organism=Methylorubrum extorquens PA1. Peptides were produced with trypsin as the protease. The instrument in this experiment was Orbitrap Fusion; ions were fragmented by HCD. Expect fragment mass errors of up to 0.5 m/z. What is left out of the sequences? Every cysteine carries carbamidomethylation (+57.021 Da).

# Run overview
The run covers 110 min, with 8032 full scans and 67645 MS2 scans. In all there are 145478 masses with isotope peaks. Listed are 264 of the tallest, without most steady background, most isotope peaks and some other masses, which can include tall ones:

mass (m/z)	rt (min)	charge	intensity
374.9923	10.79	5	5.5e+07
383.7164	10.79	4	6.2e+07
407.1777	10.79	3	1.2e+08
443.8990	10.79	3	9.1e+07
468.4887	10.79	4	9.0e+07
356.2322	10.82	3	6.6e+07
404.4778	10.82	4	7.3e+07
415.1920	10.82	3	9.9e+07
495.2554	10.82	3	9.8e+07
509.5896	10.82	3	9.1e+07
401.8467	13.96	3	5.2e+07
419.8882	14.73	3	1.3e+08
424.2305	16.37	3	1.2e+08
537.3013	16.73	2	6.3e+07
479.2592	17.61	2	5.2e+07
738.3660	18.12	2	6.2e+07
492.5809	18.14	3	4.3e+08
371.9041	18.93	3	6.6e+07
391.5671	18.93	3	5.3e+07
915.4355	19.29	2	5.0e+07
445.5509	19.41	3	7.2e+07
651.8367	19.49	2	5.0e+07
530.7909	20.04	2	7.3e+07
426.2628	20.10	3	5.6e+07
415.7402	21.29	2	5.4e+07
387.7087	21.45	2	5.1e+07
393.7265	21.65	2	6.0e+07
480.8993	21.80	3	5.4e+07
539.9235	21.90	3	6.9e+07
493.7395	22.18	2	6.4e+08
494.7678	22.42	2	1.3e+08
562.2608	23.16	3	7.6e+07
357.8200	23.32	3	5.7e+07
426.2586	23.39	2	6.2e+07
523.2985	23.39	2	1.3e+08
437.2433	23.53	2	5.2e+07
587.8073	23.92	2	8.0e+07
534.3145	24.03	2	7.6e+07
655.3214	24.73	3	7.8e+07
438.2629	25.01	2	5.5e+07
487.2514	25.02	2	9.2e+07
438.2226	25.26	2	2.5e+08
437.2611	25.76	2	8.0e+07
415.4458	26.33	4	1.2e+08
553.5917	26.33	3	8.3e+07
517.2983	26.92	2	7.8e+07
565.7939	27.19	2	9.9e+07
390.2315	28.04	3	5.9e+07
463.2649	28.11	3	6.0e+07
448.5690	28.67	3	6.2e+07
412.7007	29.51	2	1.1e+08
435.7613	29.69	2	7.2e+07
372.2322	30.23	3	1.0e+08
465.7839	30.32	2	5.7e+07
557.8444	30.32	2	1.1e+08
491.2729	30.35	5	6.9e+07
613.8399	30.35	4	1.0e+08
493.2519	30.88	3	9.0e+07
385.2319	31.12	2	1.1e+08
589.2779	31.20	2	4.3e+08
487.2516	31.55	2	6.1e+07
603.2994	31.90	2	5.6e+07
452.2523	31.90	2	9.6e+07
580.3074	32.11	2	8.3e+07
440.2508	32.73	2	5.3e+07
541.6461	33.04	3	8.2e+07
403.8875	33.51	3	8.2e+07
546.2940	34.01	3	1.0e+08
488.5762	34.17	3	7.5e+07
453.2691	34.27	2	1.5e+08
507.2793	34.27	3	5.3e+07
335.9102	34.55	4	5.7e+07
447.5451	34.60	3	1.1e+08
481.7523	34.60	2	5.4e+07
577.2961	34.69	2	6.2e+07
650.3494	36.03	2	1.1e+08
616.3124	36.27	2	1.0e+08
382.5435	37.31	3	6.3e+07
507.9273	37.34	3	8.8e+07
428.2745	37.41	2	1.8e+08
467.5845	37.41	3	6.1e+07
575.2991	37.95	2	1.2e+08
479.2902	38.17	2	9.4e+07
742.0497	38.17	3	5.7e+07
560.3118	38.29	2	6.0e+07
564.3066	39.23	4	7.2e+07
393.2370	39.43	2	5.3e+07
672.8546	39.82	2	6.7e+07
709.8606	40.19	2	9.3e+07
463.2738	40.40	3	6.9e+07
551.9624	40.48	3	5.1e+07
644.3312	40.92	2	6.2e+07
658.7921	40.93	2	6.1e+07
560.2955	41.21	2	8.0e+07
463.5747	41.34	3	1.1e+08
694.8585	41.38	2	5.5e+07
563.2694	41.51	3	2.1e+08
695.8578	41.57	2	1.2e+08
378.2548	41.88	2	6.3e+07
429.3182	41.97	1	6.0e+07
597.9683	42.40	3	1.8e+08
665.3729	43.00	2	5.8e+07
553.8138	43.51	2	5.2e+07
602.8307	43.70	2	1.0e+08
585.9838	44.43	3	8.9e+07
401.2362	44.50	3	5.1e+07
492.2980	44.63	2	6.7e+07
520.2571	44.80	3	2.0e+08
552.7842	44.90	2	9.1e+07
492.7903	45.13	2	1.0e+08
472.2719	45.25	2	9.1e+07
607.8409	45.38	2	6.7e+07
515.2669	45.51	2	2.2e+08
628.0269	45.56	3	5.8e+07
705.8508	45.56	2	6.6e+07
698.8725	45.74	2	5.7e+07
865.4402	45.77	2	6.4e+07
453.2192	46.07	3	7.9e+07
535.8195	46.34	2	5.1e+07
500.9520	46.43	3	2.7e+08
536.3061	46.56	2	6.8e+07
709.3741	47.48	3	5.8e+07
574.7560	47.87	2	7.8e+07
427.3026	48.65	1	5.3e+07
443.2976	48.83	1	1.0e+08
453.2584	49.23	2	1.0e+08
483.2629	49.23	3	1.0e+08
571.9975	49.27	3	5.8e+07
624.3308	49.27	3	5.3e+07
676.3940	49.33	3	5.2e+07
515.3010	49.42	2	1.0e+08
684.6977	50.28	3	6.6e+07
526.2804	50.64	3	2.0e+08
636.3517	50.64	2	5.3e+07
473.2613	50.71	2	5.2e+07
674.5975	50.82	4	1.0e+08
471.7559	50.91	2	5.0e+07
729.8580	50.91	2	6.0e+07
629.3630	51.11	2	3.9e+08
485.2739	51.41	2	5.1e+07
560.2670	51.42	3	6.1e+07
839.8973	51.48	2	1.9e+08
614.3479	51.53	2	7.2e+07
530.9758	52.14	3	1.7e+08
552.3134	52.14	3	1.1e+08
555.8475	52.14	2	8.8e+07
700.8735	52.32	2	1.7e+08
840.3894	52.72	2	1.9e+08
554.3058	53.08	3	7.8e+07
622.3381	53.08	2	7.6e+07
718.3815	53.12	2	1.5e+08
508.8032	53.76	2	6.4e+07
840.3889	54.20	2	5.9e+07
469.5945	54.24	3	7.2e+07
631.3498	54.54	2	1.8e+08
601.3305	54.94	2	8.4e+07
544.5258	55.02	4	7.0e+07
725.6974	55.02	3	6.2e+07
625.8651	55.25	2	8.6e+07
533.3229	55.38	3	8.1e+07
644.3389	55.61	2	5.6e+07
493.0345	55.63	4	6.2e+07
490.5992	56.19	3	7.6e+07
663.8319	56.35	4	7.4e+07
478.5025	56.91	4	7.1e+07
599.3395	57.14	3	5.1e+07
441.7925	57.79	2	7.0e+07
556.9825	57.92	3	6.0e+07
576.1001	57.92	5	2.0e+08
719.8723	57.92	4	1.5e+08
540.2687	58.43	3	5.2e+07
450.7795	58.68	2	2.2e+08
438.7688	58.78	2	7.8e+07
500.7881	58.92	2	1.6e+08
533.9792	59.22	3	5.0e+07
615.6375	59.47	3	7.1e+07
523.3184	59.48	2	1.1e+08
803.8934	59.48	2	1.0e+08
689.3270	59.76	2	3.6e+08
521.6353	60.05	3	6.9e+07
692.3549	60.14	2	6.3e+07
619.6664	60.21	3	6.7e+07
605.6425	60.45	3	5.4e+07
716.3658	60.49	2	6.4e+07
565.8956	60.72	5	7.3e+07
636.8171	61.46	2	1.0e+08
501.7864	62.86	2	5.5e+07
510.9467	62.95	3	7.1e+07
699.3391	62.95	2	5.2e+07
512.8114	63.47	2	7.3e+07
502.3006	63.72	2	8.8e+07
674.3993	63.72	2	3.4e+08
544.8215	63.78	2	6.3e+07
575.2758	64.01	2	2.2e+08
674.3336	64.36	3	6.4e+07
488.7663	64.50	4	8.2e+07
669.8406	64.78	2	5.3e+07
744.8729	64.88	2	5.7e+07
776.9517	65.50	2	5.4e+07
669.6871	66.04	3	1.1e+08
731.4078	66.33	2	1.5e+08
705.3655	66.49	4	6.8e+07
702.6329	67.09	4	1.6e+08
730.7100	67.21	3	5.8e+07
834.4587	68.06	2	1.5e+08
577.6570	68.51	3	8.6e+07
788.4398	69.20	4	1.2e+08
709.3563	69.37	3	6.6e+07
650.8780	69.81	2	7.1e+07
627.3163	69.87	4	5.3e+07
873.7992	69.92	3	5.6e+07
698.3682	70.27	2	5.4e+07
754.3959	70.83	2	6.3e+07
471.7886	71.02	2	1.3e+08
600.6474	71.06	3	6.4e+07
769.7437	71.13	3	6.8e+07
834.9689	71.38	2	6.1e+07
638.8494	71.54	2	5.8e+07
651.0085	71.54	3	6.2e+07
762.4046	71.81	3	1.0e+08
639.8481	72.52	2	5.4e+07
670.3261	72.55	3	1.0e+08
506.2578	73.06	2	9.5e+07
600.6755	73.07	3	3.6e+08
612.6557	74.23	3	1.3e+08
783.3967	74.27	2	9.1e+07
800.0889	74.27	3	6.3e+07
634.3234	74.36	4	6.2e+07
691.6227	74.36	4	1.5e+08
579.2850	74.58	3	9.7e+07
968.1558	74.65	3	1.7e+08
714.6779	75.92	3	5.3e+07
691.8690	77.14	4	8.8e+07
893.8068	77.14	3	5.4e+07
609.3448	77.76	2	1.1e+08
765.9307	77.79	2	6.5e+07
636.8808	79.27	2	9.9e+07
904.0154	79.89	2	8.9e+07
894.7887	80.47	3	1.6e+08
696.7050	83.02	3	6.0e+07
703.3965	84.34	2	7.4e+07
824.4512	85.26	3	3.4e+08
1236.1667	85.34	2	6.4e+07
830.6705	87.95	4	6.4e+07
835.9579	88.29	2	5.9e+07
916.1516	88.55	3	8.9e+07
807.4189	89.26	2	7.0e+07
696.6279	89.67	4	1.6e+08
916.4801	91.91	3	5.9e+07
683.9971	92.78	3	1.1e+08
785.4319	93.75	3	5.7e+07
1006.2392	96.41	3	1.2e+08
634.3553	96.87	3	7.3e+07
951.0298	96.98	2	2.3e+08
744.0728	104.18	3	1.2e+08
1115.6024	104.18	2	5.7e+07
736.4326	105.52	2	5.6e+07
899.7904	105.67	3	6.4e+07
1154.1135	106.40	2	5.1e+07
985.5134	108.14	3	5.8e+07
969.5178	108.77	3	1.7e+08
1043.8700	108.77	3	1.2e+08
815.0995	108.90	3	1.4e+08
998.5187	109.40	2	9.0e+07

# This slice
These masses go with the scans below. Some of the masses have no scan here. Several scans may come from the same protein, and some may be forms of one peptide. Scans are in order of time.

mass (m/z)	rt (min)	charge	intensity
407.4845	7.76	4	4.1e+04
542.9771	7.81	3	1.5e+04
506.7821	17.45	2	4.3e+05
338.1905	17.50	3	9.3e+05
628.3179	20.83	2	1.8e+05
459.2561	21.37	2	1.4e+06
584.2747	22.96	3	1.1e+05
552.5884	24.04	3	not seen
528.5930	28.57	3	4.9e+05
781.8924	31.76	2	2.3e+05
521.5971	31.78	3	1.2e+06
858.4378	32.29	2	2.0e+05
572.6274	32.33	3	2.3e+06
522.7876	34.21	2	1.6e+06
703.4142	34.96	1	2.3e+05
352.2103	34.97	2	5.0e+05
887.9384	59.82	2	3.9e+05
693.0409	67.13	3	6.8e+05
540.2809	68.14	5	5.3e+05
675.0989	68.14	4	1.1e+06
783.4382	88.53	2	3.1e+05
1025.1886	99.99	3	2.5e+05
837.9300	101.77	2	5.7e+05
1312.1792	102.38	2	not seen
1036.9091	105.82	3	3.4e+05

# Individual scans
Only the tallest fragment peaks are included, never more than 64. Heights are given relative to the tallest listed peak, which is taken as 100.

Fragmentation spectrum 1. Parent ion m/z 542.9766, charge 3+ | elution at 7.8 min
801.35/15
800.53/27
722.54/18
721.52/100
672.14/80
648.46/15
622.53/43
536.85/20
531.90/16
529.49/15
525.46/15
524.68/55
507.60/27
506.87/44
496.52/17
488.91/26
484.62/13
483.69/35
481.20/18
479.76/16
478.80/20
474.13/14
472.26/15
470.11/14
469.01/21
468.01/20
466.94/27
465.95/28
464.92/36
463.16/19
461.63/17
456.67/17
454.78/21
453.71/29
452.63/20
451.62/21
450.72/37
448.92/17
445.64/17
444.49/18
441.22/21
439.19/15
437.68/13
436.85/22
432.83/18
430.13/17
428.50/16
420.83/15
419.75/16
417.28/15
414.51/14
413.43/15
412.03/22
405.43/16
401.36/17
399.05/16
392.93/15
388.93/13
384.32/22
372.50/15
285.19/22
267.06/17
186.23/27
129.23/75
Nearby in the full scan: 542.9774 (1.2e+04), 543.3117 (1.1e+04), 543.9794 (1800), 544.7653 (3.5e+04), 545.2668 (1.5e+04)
Suggested sequence: GKVVSVEKGSTTAHVK, 0.99
Protein: Molybdenum-pterin binding protein (BK022_02845, A0A1S1PBG1, Methylorubrum extorquens)
Ions assigned:
| m/z | ion |
|---|---|
| 129.23 | y1-18 |
| 186.23 | b2 |
| 285.19 | b3 |
| 384.32 | b4 |
| 464.92 | y9^2+ |
| 529.49 | y10^2+ |
| 536.85 | b11^2+ |
| 622.53 | y12^2+ |
| 672.14 | y13^2+ |
| 721.52 | y14^2+ |
| 800.53 | y8 |
| 801.35 | y8 iso1 |

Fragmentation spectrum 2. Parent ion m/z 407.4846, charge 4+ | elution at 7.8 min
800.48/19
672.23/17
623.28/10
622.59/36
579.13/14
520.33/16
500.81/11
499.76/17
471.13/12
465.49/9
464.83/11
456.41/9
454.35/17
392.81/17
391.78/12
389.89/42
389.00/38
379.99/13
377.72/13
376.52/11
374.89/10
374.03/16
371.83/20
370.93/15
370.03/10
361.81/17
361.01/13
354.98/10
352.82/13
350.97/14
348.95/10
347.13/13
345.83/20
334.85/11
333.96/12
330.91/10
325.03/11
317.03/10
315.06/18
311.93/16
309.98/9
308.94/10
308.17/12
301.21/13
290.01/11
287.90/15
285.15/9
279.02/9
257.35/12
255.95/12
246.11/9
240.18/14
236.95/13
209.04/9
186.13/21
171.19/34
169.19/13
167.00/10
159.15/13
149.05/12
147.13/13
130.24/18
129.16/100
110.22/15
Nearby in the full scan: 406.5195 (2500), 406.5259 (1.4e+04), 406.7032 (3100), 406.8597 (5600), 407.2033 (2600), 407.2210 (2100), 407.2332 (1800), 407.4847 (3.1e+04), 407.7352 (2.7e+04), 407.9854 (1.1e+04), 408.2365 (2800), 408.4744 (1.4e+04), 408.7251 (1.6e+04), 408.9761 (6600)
Same neutral mass as scan 1, in a different charge state and at about the same time. The peaks in common include scan 1's b2, b3, y8, y9^2+, y12^2+ and y13^2+.
Suggested sequence: GKVVSVEKGSTTAHVK, 0.99
Protein: Molybdenum-pterin binding protein (BK022_02845, A0A1S1PBG1, Methylorubrum extorquens)
Ions assigned:
| m/z | ion |
|---|---|
| 110.22 | imm. H |
| 129.16 | y1-18 |
| 147.13 | y1 |
| 186.13 | b2 |
| 246.11 | y2 |
| 285.15 | b3 |
| 454.35 | y4 |
| 464.83 | y9^2+ |
| 622.59 | y12^2+ |
| 672.23 | y13^2+ |
| 800.48 | y8 |

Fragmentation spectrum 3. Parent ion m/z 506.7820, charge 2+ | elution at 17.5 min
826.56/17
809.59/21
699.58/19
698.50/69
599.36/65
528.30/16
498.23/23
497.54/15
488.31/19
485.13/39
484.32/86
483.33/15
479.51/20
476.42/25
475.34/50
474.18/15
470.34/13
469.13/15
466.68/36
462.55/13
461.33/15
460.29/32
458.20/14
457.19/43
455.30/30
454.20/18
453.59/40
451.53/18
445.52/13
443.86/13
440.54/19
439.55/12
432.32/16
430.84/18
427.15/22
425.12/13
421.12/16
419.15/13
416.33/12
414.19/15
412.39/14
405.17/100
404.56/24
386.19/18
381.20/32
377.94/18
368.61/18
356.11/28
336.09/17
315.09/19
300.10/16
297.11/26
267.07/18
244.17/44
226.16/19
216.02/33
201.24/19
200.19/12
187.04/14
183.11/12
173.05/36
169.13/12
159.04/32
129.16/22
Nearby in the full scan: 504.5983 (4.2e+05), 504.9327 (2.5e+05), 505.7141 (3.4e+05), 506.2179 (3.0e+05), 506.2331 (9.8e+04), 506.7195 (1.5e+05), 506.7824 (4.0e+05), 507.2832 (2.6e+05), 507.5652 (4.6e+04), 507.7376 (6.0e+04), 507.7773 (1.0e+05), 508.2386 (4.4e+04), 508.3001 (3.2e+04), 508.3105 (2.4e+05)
Suggested sequence: VSQVAFHPK, 0.99
Protein: WD40 repeat domain-containing protein (KEC54_13135, A0AAX3WLX4, Methylorubrum extorquens)
Ions assigned:
| m/z | ion |
|---|---|
| 159.04 | a2 |
| 169.13 | b2-18 |
| 187.04 | b2 |
| 226.16 | y2-18 |
| 244.17 | y2 |
| 297.11 | b3-18 |
| 315.09 | b3 |
| 381.20 | y3 |
| 414.19 | b4 |
| 457.19 | y8^2+ |
| 528.30 | y4 |
| 599.36 | y5 |
| 698.50 | y6 |
| 699.58 | y6 iso1 |
| 826.56 | y7 |

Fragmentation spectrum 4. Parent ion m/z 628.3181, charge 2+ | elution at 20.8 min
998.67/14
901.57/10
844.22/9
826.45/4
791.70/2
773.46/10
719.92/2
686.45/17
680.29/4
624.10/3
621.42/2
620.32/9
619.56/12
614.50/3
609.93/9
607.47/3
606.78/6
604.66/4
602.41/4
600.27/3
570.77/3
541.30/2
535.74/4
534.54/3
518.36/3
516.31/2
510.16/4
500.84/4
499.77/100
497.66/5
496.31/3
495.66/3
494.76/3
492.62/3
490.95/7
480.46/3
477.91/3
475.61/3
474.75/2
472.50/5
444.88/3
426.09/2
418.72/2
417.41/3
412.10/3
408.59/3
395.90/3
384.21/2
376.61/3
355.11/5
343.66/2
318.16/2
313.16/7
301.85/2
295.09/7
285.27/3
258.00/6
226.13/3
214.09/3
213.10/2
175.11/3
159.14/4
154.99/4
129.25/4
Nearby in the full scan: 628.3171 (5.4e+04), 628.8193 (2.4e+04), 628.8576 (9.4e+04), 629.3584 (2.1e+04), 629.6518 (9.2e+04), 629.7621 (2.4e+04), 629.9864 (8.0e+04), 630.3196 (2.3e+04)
Suggested sequence: unknown

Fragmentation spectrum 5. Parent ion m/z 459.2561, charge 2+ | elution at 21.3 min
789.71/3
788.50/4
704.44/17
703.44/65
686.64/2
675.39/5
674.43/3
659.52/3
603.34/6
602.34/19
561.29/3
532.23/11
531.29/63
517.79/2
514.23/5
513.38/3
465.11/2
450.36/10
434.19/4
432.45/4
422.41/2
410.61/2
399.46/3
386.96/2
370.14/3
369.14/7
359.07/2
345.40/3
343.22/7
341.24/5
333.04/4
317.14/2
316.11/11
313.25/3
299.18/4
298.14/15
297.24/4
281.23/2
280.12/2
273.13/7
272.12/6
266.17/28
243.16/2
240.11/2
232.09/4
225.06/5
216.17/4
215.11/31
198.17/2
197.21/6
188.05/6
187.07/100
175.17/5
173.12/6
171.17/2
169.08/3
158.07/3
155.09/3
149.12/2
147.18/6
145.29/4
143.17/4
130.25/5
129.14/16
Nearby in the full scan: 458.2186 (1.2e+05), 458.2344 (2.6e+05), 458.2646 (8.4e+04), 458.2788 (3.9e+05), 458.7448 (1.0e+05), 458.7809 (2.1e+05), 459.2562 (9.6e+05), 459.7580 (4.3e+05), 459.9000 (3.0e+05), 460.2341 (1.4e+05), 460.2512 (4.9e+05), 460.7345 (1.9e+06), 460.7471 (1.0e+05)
Suggested sequence: TLTAPTTGR, 0.99
Protein: WD40 repeat domain-containing protein (KEC54_13135, A0AAX3WLX4, Methylorubrum extorquens)
Ions assigned:
| m/z | ion |
|---|---|
| 158.07 | y1-17 |
| 175.17 | y1 |
| 187.07 | a2 |
| 197.21 | b2-18 |
| 215.11 | b2 |
| 232.09 | y2 |
| 266.17 | y5^2+ |
| 298.14 | b3-18 |
| 316.11 | b3 |
| 369.14 | b4-18 |
| 434.19 | y4 |
| 450.36 | parent-18^2+ |
| 513.38 | y5-18 |
| 514.23 | y5-17 |
| 531.29 | y5 |
| 532.23 | y5 iso1 |
| 602.34 | y6 |
| 603.34 | y6 iso1 |
| 703.44 | y7 |
| 704.44 | y7 iso1 |

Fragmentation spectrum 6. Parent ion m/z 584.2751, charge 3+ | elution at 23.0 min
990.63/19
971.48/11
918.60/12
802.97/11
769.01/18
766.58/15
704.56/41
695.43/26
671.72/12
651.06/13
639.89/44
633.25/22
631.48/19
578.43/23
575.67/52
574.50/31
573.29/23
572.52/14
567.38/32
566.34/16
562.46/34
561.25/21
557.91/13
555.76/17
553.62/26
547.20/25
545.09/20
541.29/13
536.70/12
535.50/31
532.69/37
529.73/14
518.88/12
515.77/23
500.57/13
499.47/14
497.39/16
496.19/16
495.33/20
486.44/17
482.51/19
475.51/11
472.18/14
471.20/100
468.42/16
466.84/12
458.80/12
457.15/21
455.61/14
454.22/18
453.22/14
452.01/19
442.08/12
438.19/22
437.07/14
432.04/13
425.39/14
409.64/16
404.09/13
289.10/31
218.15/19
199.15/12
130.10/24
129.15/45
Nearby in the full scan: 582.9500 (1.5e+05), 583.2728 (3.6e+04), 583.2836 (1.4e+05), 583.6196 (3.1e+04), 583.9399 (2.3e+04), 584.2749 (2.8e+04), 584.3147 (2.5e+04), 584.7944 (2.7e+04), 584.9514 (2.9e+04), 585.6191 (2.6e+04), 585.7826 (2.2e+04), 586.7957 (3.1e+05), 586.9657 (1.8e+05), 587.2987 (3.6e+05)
Suggested sequence: none found

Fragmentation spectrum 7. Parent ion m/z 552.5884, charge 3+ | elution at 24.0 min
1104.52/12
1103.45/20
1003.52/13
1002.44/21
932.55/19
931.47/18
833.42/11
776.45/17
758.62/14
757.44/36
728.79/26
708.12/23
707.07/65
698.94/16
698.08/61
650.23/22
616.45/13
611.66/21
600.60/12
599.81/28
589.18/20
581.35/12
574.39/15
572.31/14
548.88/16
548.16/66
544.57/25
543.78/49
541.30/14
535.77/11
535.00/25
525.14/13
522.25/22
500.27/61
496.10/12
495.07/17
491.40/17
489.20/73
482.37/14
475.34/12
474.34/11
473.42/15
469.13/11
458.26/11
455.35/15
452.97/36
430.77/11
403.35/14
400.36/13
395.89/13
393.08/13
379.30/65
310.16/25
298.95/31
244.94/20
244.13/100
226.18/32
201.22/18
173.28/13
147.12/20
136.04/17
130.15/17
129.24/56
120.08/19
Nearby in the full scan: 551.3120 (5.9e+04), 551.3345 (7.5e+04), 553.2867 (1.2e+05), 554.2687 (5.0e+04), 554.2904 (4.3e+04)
Suggested sequence: no peptide assigned

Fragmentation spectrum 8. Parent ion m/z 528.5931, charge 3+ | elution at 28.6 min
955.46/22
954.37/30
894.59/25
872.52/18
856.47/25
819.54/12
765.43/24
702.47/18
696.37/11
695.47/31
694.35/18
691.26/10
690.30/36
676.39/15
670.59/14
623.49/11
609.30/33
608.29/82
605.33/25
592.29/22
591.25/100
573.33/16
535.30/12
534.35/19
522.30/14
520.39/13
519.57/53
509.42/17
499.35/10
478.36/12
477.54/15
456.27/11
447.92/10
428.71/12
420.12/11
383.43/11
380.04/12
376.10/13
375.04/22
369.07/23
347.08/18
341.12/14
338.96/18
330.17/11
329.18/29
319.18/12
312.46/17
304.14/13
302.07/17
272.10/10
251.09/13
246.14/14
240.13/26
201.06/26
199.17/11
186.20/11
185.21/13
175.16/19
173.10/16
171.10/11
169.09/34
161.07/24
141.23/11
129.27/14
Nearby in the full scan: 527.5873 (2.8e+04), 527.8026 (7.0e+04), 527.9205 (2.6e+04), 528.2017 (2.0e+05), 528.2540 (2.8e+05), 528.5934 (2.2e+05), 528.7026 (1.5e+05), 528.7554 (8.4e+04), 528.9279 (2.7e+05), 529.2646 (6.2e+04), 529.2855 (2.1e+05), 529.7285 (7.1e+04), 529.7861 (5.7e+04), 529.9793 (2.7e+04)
Suggested sequence: AHLEATAAEVGTEER, 0.99
Protein: M48 family metalloprotease (KEC54_07755, A0AAX3WM41, Methylorubrum extorquens)
Ions assigned:
| m/z | ion |
|---|---|
| 175.16 | y1 |
| 304.14 | y2 |
| 312.46 | b6^2+ |
| 383.43 | b8^2+ |
| 447.92 | b9^2+ |
| 522.30 | b5 |
| 534.35 | y4 |
| 573.33 | y5-18 |
| 591.25 | y5 |
| 592.29 | y5 iso1 |
| 605.33 | b6-18 |
| 690.30 | y6 |
| 691.26 | y6 iso1 |
| 694.35 | b7 |
| 765.43 | b8 |
| 819.54 | y7 |
| 894.59 | b9 |

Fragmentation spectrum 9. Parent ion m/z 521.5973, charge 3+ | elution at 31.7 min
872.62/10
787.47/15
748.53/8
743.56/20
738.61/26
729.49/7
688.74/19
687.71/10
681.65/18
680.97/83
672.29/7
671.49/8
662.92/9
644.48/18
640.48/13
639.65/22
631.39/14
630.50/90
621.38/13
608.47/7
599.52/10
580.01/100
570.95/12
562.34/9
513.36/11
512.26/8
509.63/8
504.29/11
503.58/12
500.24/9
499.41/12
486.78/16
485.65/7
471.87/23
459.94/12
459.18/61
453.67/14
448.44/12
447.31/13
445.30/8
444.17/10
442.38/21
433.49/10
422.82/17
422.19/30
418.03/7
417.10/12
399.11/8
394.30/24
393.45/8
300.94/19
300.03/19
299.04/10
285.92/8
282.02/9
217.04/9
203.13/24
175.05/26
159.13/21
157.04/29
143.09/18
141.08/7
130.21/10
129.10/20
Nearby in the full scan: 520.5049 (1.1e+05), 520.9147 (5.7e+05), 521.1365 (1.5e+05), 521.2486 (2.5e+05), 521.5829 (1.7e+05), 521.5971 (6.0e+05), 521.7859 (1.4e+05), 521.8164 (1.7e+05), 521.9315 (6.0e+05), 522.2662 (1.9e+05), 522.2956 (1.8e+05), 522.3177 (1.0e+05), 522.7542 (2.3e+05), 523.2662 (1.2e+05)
Suggested sequence: SDTTDTVGVAGDRIR, 0.99
Protein: DUF2312 domain-containing protein (KEC54_00620, A0AAX3WFF4, Methylorubrum extorquens)
Ions assigned:
| m/z | ion |
|---|---|
| 175.05 | y1 or a2 |
| 203.13 | b2 |
| 422.19 | y8^2+ |
| 444.17 | y3 |
| 471.87 | y9^2+ |
| 580.01 | y11^2+ |
| 621.38 | b6 or y12-18^2+ |
| 630.50 | y12^2+ |
| 680.97 | y13^2+ |
| 729.49 | y14-18^2+ |
| 738.61 | y14^2+ |

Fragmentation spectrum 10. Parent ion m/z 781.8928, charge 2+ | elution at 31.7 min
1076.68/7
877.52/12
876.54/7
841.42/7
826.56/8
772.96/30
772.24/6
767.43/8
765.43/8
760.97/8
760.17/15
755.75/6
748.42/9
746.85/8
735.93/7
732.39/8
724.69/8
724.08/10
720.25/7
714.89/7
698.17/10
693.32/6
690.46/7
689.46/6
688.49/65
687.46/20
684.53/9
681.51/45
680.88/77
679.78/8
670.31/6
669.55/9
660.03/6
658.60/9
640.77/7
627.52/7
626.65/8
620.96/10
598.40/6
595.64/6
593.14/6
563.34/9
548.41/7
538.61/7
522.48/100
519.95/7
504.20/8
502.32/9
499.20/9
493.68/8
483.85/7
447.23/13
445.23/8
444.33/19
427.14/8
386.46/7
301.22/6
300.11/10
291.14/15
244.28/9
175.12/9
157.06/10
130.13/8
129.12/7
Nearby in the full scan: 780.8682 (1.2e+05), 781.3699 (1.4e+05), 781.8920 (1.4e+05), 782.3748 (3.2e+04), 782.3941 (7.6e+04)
Suggested sequence: SDTTDTVGVAGDRIR, 0.99
Protein: DUF2312 domain-containing protein (KEC54_00620, A0AAX3WFF4, Methylorubrum extorquens)
Ions assigned:
| m/z | ion |
|---|---|
| 157.06 | y1-18 |
| 175.12 | y1 or a2 |
| 444.33 | y3 |
| 502.32 | b5-18 |
| 522.48 | y10^2+ |
| 593.14 | a6 |
| 598.40 | y5-18 |
| 680.88 | y13^2+ |
| 687.46 | y6 |
| 720.25 | b7 |
| 772.96 | parent-18^2+ |
| 826.56 | y8-17 |
| 876.54 | b9 |

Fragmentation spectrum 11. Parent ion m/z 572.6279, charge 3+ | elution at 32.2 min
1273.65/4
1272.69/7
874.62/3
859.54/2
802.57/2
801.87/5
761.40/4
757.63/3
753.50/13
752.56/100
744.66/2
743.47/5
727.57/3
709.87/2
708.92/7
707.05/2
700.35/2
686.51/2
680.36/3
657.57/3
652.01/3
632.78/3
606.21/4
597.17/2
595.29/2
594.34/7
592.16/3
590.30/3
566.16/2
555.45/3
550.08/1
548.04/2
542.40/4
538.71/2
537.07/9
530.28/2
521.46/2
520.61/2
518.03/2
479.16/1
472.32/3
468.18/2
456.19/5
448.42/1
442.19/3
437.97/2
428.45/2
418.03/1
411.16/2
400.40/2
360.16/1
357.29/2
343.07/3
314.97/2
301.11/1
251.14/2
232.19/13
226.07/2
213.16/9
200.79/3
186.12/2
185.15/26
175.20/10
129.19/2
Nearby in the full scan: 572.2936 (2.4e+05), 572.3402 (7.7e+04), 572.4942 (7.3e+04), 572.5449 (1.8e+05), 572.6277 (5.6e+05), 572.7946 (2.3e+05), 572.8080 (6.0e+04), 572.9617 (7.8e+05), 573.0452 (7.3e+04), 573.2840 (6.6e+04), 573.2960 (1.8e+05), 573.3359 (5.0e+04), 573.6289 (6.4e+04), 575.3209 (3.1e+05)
Suggested sequence: LVSGGDDGRVVATAADGR, 0.99
Protein: WD40 repeat domain-containing protein (KEC54_13135, A0AAX3WLX4, Methylorubrum extorquens)
Ions assigned:
| m/z | ion |
|---|---|
| 175.20 | y1 |
| 185.15 | a2 |
| 213.16 | b2 |
| 232.19 | y2 |
| 472.32 | y5-17 |
| 537.07 | y11^2+ |
| 590.30 | y6 |
| 594.34 | y12^2+ |
| 652.01 | y13^2+ |
| 680.36 | y14^2+ |
| 708.92 | y15^2+ |
| 752.56 | y16^2+ |
| 801.87 | y17^2+ |
| 859.54 | y9 |

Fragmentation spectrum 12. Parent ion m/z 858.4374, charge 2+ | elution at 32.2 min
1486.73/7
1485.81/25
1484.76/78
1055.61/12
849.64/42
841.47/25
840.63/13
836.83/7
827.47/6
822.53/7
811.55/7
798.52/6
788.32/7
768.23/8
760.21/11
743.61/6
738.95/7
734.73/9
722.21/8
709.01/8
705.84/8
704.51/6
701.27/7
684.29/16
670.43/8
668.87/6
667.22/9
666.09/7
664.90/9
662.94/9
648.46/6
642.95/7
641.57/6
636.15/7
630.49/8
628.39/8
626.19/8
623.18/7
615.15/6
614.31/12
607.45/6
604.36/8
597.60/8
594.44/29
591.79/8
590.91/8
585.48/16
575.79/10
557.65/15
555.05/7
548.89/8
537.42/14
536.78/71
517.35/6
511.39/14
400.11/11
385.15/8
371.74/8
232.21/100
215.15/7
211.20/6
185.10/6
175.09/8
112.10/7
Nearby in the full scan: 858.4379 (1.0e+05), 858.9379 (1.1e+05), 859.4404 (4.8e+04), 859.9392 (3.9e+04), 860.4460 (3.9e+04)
The same neutral mass as scan 11, at another charge and at about the same time. Recurring here: scan 11's y1, y2, y11^2+, y12^2+ and y15^2+.
Suggested sequence: LVSGGDDGRVVATAADGR, 0.99
Protein: WD40 repeat domain-containing protein (KEC54_13135, A0AAX3WLX4, Methylorubrum extorquens)
Ions assigned:
| m/z | ion |
|---|---|
| 175.09 | y1 |
| 185.10 | a2 |
| 215.15 | y2-17 |
| 232.21 | y2 |
| 400.11 | y4-18 |
| 511.39 | b6-18 |
| 536.78 | y11^2+ |
| 585.48 | y12-18^2+ |
| 594.44 | y12^2+ |
| 614.31 | b13^2+ |
| 626.19 | b7-18 |
| 684.29 | b8-17 |
| 701.27 | b8 |
| 709.01 | y15^2+ |
| 760.21 | y8 |
| 841.47 | y9-18 |
| 849.64 | parent-18^2+ |
| 1055.61 | b11 |
| 1484.76 | b16 |
| 1485.81 | b16 iso1 |

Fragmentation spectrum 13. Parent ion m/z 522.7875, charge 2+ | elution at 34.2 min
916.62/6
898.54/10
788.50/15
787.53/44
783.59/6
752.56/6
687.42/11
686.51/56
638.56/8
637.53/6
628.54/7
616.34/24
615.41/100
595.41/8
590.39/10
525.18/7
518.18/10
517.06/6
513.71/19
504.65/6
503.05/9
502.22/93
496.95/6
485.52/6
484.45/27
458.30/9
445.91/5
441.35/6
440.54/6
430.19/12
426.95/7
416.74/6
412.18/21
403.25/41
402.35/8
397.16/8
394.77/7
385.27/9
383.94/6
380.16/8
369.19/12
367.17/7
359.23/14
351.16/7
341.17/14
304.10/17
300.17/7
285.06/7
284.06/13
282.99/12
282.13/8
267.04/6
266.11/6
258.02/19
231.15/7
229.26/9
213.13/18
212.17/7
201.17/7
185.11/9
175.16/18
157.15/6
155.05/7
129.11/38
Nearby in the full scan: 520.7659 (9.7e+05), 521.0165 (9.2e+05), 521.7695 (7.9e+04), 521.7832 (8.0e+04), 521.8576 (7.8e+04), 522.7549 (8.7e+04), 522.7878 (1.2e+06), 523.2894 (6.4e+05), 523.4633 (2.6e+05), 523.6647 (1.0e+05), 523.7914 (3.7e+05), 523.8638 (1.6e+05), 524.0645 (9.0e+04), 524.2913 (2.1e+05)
Suggested sequence: GAETAIVVER, 0.99
Protein: TenA family protein (KEC54_25610, A0AAX3WE40, Methylorubrum extorquens)
Ions assigned:
| m/z | ion |
|---|---|
| 129.11 | b2 |
| 157.15 | y1-18 |
| 175.16 | y1 |
| 258.02 | b3 |
| 304.10 | y2 |
| 341.17 | b4-18 |
| 359.23 | b4 |
| 385.27 | y3-18 or y7-18^2+ |
| 403.25 | y3 |
| 412.18 | b5-18 |
| 430.19 | b5 |
| 502.22 | y4 |
| 503.05 | y4 iso1 |
| 513.71 | parent-18^2+ |
| 615.41 | y5 |
| 616.34 | y5 iso1 |
| 686.51 | y6 |
| 687.42 | y6 iso1 |
| 787.53 | y7 |
| 788.50 | y7 iso1 |
| 898.54 | y8-18 |
| 916.62 | y8 |

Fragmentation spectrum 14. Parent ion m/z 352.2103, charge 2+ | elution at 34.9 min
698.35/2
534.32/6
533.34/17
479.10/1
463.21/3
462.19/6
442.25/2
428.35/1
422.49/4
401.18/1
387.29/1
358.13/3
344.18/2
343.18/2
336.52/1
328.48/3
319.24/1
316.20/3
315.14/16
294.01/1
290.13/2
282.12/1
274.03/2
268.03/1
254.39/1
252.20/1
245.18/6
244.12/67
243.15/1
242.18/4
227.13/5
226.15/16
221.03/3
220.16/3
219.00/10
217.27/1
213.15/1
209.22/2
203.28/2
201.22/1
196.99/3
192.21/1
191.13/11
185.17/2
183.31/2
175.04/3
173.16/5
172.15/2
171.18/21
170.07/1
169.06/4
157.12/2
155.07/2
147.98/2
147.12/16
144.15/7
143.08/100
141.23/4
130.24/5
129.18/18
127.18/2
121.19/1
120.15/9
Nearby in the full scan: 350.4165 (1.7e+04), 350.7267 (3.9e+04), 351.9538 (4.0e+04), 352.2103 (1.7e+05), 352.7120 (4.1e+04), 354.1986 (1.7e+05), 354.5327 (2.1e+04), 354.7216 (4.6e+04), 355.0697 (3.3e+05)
Suggested sequence: GLAFAPK, 0.99
Protein: WD40 repeat domain-containing protein (KEC54_13135, A0AAX3WLX4, Methylorubrum extorquens)
Ions assigned:
| m/z | ion |
|---|---|
| 120.15 | imm. F |
| 129.18 | y1-18 |
| 143.08 | a2 |
| 147.12 | y1 |
| 171.18 | b2 |
| 226.15 | y2-18 |
| 242.18 | b3 |
| 244.12 | y2 |
| 315.14 | y3 |
| 442.25 | b5-18 |
| 462.19 | y4 |
| 533.34 | y5 |
| 534.32 | y5 iso1 |

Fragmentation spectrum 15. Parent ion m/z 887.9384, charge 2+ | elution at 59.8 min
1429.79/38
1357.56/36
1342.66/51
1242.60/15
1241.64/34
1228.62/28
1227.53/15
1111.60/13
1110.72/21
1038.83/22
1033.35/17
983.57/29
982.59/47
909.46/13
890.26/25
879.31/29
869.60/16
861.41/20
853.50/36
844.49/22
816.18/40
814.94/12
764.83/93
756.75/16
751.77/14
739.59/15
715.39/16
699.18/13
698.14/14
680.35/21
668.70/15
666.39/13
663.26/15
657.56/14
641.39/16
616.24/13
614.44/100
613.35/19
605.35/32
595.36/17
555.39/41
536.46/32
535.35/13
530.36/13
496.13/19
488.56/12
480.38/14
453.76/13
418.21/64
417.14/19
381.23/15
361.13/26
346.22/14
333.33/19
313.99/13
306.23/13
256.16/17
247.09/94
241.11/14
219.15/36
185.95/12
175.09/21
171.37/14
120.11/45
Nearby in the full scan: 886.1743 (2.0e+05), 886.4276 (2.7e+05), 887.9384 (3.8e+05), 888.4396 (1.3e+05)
Suggested sequence: FVVSTMQENALHGWR, 0.99
Protein: WD40 repeat domain-containing protein (KEC54_13135, A0AAX3WLX4, Methylorubrum extorquens)
Ions assigned:
| m/z | ion |
|---|---|
| 175.09 | y1 |
| 219.15 | a2 |
| 247.09 | b2 |
| 346.22 | b3 |
| 361.13 | y2 |
| 418.21 | y3 |
| 555.39 | y4 |
| 715.39 | y12^2+ |
| 739.59 | y6 |
| 764.83 | y13^2+ |
| 853.50 | y7 |
| 879.31 | parent-18^2+ |
| 982.59 | y8 |
| 983.57 | y8 iso1 |
| 1110.72 | y9 |
| 1111.60 | y9 iso1 |
| 1241.64 | y10 |
| 1242.60 | y10 iso1 |
| 1342.66 | y11 |
| 1357.56 | b12 |
| 1429.79 | y12 |

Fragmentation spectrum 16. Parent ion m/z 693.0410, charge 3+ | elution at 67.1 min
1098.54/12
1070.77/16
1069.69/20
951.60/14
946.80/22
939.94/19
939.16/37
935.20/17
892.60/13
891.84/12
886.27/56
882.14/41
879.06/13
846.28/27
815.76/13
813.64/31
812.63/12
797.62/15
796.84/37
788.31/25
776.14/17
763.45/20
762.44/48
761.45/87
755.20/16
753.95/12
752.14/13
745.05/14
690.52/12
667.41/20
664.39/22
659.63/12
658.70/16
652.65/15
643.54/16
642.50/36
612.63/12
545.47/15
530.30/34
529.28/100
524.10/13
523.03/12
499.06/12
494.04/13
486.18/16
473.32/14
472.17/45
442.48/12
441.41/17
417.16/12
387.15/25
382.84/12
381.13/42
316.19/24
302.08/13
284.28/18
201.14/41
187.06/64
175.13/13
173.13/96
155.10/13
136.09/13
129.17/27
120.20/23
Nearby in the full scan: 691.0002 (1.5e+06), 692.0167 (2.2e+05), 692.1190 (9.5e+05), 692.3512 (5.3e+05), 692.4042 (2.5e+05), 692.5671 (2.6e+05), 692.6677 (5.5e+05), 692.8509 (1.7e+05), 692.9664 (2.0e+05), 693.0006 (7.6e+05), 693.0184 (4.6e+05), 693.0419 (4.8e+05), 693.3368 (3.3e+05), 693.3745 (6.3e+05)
Suggested sequence: SLDAVAEGHQGSLGLLGPSLR, 0.99
Protein: M48 family metalloprotease (KEC54_07755, A0AAX3WM41, Methylorubrum extorquens)
Ions assigned:
| m/z | ion |
|---|---|
| 173.13 | a2 |
| 175.13 | y1 |
| 201.14 | b2 |
| 316.19 | b3 |
| 387.15 | b4 |
| 472.17 | y4 |
| 473.32 | y4 iso1 |
| 486.18 | b5 |
| 529.28 | y5 |
| 530.30 | y5 iso1 |
| 642.50 | y6 |
| 643.54 | y6 iso1 |
| 796.84 | y16^2+ |
| 812.63 | y8 |
| 846.28 | y17^2+ |
| 939.16 | y19^2+ |
| 1069.69 | y11 |
| 1070.77 | y11 iso1 |

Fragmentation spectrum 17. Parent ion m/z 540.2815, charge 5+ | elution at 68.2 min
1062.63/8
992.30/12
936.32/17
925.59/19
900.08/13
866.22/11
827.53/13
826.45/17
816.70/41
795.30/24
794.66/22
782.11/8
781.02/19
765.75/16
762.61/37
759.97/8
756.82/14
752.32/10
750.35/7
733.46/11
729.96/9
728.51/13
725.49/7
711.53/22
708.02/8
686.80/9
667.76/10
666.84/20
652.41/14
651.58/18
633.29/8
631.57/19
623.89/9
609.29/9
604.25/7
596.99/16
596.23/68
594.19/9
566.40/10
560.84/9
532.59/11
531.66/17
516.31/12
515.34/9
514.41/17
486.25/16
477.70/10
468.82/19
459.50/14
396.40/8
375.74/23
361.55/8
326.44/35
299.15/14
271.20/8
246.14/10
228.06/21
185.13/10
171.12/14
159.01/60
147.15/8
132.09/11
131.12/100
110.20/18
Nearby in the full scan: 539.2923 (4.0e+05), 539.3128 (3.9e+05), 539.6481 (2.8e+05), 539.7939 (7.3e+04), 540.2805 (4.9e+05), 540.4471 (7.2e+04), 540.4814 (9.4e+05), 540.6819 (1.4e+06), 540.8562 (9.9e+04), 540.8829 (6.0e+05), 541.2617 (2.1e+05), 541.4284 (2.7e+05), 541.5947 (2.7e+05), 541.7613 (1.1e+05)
Suggested sequence: SASAPSLTDHVADIAAGAHVTAAHWLK, 0.99
Protein: WD40 repeat domain-containing protein (KEC54_13135, A0AAX3WLX4, Methylorubrum extorquens)
Ions assigned:
| m/z | ion |
|---|---|
| 110.20 | imm. H |
| 131.12 | a2 |
| 147.15 | y1 |
| 228.06 | b3-18 |
| 246.14 | b3 |
| 299.15 | b4-18 |
| 396.40 | b5-18 |
| 566.40 | y4-17 |
| 596.23 | b7-18 or y11^2+ |
| 631.57 | y12^2+ |
| 666.84 | y13^2+ |
| 725.49 | y6 |
| 781.02 | y15^2+ |
| 794.66 | y23^3+ |
| 816.70 | y16^2+ |
| 826.45 | y7 |
| 866.22 | y17^2+ |
| 925.59 | y8 |
| 936.32 | b20^2+ |
| 992.30 | y19^2+ |
| 1062.63 | y9 |

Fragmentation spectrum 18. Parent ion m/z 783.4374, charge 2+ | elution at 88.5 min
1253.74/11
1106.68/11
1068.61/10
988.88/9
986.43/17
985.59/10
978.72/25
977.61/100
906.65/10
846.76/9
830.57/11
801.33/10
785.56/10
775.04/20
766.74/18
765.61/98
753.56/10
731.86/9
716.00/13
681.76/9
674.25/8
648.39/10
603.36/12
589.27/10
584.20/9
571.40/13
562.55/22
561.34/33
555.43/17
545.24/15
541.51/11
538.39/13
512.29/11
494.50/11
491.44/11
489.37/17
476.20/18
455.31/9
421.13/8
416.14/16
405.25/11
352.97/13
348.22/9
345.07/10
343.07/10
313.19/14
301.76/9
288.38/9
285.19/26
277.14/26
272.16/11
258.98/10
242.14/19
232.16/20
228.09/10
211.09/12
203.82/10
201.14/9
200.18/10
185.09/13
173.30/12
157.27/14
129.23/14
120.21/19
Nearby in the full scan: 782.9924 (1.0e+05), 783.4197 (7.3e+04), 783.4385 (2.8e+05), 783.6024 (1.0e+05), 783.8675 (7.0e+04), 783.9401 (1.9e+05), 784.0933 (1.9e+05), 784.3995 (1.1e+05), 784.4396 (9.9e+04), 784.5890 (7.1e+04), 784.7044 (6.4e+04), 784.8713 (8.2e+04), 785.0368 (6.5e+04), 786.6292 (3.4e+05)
Suggested sequence: ALGAFEPDPLPIIGR, 0.99
Protein: M48 family metalloprotease (KEC54_07755, A0AAX3WM41, Methylorubrum extorquens)
Ions assigned:
| m/z | ion |
|---|---|
| 120.21 | imm. F |
| 185.09 | b2 |
| 232.16 | y2 |
| 242.14 | b3 |
| 285.19 | a4 |
| 313.19 | b4 |
| 489.37 | y9^2+ |
| 538.39 | y5-17 |
| 555.43 | y5 |
| 561.34 | a6 |
| 571.40 | b6-18 |
| 589.27 | b6 |
| 765.61 | y7 |
| 766.74 | y7 iso1 |
| 801.33 | b8 |
| 977.61 | y9 |
| 978.72 | y9 iso1 |
| 1106.68 | y10 |
| 1253.74 | y11 |

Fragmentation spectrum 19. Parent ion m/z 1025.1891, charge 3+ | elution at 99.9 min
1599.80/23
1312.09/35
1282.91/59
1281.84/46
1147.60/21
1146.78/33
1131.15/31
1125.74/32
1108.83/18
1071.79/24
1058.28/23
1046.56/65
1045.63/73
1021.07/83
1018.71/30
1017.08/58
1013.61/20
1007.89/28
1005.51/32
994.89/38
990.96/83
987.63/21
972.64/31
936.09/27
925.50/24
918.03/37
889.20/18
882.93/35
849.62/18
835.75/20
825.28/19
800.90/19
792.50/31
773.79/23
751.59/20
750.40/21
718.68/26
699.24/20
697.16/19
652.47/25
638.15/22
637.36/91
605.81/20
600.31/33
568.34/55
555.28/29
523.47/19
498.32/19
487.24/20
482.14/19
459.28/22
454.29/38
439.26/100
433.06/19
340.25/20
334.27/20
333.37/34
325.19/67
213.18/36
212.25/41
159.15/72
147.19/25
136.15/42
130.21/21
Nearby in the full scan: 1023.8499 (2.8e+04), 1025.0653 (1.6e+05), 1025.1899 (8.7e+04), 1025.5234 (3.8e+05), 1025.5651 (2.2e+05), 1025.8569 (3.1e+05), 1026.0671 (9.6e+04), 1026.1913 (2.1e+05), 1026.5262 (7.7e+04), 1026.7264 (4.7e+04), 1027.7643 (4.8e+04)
Suggested sequence: LAVAHYNGVSLWYPNLETPPEFIEWK, 0.65
Protein: WD40 repeat domain-containing protein (KEC54_13135, A0AAX3WLX4, Methylorubrum extorquens), if the peptide is right
Ions assigned:
| m/z | ion |
|---|---|
| 130.21 | y1-17 |
| 136.15 | imm. Y |
| 147.19 | y1 |
| 159.15 | imm. W |
| 333.37 | y2 |
| 523.47 | y8^2+ |
| 800.90 | y13^2+ |
| 987.63 | y25^3+ |
| 1045.63 | y8 |
| 1125.74 | b11 |
| 1146.78 | y9 |
| 1147.60 | y9 iso1 |

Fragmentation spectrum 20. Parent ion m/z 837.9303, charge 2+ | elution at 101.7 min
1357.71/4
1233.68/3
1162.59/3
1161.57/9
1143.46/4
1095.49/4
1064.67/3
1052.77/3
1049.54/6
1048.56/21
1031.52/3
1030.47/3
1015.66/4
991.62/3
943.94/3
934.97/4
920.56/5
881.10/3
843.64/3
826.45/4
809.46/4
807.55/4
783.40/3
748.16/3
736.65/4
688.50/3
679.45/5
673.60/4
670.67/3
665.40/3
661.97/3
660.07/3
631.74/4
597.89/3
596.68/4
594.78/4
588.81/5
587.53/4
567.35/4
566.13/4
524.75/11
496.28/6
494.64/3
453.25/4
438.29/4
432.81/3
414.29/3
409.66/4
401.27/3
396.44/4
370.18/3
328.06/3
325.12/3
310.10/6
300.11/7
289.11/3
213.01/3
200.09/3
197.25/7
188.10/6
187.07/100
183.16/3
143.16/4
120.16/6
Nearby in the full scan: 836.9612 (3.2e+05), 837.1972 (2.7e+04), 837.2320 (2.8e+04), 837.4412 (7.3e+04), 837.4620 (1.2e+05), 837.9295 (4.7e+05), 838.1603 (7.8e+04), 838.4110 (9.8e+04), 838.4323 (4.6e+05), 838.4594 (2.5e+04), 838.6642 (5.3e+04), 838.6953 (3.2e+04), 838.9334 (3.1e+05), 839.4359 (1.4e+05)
Suggested sequence: LAFGCADGQAGLLTLPA, 0.90
Protein: WD40 repeat domain-containing protein (KEC54_13135, A0AAX3WLX4, Methylorubrum extorquens)
Ions assigned:
| m/z | ion |
|---|---|
| 120.16 | imm. F |
| 187.07 | y2 |
| 300.11 | y3 |
| 401.27 | y4 |
| 920.56 | b9 |
| 991.62 | b10 |
| 1030.47 | b11-18 |
| 1031.52 | b11-17 |
| 1048.56 | b11 |
| 1049.54 | b11 iso1 |
| 1143.46 | b12-18 |
| 1161.57 | b12 |
| 1162.59 | b12 iso1 |
| 1357.71 | b14-18 |

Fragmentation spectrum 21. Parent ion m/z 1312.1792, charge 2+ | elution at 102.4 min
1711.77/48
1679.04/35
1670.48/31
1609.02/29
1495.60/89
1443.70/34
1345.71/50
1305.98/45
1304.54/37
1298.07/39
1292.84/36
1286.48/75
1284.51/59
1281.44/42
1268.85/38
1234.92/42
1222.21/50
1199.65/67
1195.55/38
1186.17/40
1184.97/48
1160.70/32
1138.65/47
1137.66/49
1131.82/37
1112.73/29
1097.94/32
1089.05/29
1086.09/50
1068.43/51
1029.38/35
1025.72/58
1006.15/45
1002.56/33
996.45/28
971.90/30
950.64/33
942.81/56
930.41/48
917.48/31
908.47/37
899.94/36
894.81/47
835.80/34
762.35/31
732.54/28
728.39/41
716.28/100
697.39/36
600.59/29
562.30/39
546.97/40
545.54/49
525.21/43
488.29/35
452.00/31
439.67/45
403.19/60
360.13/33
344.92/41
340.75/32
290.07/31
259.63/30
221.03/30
Suggested sequence: IFETLQAAADAPDAAPPDLVAAALDR picked at isotope +1, 0.55
Protein: M48 family metalloprotease (KEC54_07755, A0AAX3WM41, Methylorubrum extorquens), if the peptide is right
Ions assigned:
| m/z | ion |
|---|---|
| 290.07 | y2 |
| 403.19 | y3 |
| 545.54 | y5 |
| 732.54 | b6 |
| 1131.82 | b11 |
| 1137.66 | y11 |

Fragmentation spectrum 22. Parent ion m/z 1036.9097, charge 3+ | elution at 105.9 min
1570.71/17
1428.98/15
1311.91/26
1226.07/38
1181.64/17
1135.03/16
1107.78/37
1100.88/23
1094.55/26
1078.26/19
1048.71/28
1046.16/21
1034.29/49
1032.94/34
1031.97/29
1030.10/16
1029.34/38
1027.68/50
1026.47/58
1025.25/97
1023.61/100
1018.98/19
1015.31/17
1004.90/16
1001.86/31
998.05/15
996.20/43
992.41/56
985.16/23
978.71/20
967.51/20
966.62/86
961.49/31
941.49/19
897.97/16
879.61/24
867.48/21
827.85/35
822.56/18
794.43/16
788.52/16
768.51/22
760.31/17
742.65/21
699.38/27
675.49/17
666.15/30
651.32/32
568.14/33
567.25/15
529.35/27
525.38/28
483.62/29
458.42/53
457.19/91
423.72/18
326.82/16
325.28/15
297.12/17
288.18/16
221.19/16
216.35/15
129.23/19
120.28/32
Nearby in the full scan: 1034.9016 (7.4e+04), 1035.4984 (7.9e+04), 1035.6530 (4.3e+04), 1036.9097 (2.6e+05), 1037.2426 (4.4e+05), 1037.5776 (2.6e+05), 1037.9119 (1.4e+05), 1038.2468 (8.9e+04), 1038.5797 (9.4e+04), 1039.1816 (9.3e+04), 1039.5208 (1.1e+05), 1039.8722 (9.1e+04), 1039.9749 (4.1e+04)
Suggested sequence: LGALKPEAVVVGLTEGFFVSAGPAVLEPGGAR, 0.90
Protein: M48 family metalloprotease (KEC54_07755, A0AAX3WM41, Methylorubrum extorquens)
Ions assigned:
| m/z | ion |
|---|---|
| 120.28 | imm. F |
| 457.19 | y5 |
| 483.62 | b5 or y10^2+ |
| 568.14 | b12^2+ |
| 699.38 | y7 |
| 879.61 | b9 |
| 966.62 | y10 |
| 967.51 | y10 iso1 |
| 978.71 | b10 |
| 1023.61 | y11 |
| 1094.55 | y12 |
| 1181.64 | y13 |

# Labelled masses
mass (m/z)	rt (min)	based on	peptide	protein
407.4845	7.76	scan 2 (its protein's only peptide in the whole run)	GKVVSVEKGSTTAHVK	Molybdenum-pterin binding protein (A0A1S1PBG1) (rests on one peptide)
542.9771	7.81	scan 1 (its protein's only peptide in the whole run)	GKVVSVEKGSTTAHVK	Molybdenum-pterin binding protein (A0A1S1PBG1) (rests on one peptide)
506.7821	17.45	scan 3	VSQVAFHPK	WD40 repeat domain-containing protein (A0AAX3WLX4)
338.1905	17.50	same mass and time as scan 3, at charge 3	VSQVAFHPK	WD40 repeat domain-containing protein (A0AAX3WLX4)
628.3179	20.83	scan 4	no label	-
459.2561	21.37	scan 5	TLTAPTTGR	WD40 repeat domain-containing protein (A0AAX3WLX4)
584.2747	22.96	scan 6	no label	-
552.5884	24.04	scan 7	no label	-
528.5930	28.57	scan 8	AHLEATAAEVGTEER	M48 family metalloprotease (A0AAX3WM41)
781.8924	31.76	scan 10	SDTTDTVGVAGDRIR	DUF2312 domain-containing protein (A0AAX3WFF4)
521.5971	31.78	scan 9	SDTTDTVGVAGDRIR	DUF2312 domain-containing protein (A0AAX3WFF4)
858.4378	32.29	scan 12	LVSGGDDGRVVATAADGR	WD40 repeat domain-containing protein (A0AAX3WLX4)
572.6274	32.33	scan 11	LVSGGDDGRVVATAADGR	WD40 repeat domain-containing protein (A0AAX3WLX4)
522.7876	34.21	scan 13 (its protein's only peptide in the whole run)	GAETAIVVER	TenA family protein (A0AAX3WE40) (rests on one peptide)
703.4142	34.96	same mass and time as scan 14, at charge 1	GLAFAPK	WD40 repeat domain-containing protein (A0AAX3WLX4)
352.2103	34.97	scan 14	GLAFAPK	WD40 repeat domain-containing protein (A0AAX3WLX4)
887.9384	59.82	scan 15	FVVSTMQENALHGWR	WD40 repeat domain-containing protein (A0AAX3WLX4)
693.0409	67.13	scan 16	SLDAVAEGHQGSLGLLGPSLR	M48 family metalloprotease (A0AAX3WM41)
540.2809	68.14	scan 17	SASAPSLTDHVADIAAGAHVTAAHWLK	WD40 repeat domain-containing protein (A0AAX3WLX4)
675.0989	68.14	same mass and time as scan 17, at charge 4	SASAPSLTDHVADIAAGAHVTAAHWLK	WD40 repeat domain-containing protein (A0AAX3WLX4)
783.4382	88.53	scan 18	ALGAFEPDPLPIIGR	M48 family metalloprotease (A0AAX3WM41)
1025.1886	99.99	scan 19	LAVAHYNGVSLWYPNLETPPEFIEWK (uncertain)	WD40 repeat domain-containing protein (A0AAX3WLX4), if the peptide is right
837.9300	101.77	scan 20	LAFGCADGQAGLLTLPA	WD40 repeat domain-containing protein (A0AAX3WLX4)
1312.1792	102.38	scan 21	IFETLQAAADAPDAAPPDLVAAALDR picked at isotope +1 (uncertain)	M48 family metalloprotease (A0AAX3WM41), if the peptide is right
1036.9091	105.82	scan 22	LGALKPEAVVVGLTEGFFVSAGPAVLEPGGAR	M48 family metalloprotease (A0AAX3WM41)

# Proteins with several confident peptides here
- Scans 3, 5, 11, 12, 14, 15, 17 and 20: 7 peptides of WD40 repeat domain-containing protein (KEC54_13135, A0AAX3WLX4, Methylorubrum extorquens). These scans cover residues 2-28, 69-86, 129-144, 187-201, 264-272 and 319-335 of its 335 residues. Scan 19 may belong here too.
- Scans 8, 16, 18 and 22: 4 peptides of M48 family metalloprotease (KEC54_07755, A0AAX3WM41, Methylorubrum extorquens). These scans cover residues 201-215, 236-267, 320-340 and 505-519 of its 705 residues. Scan 21 may belong here too.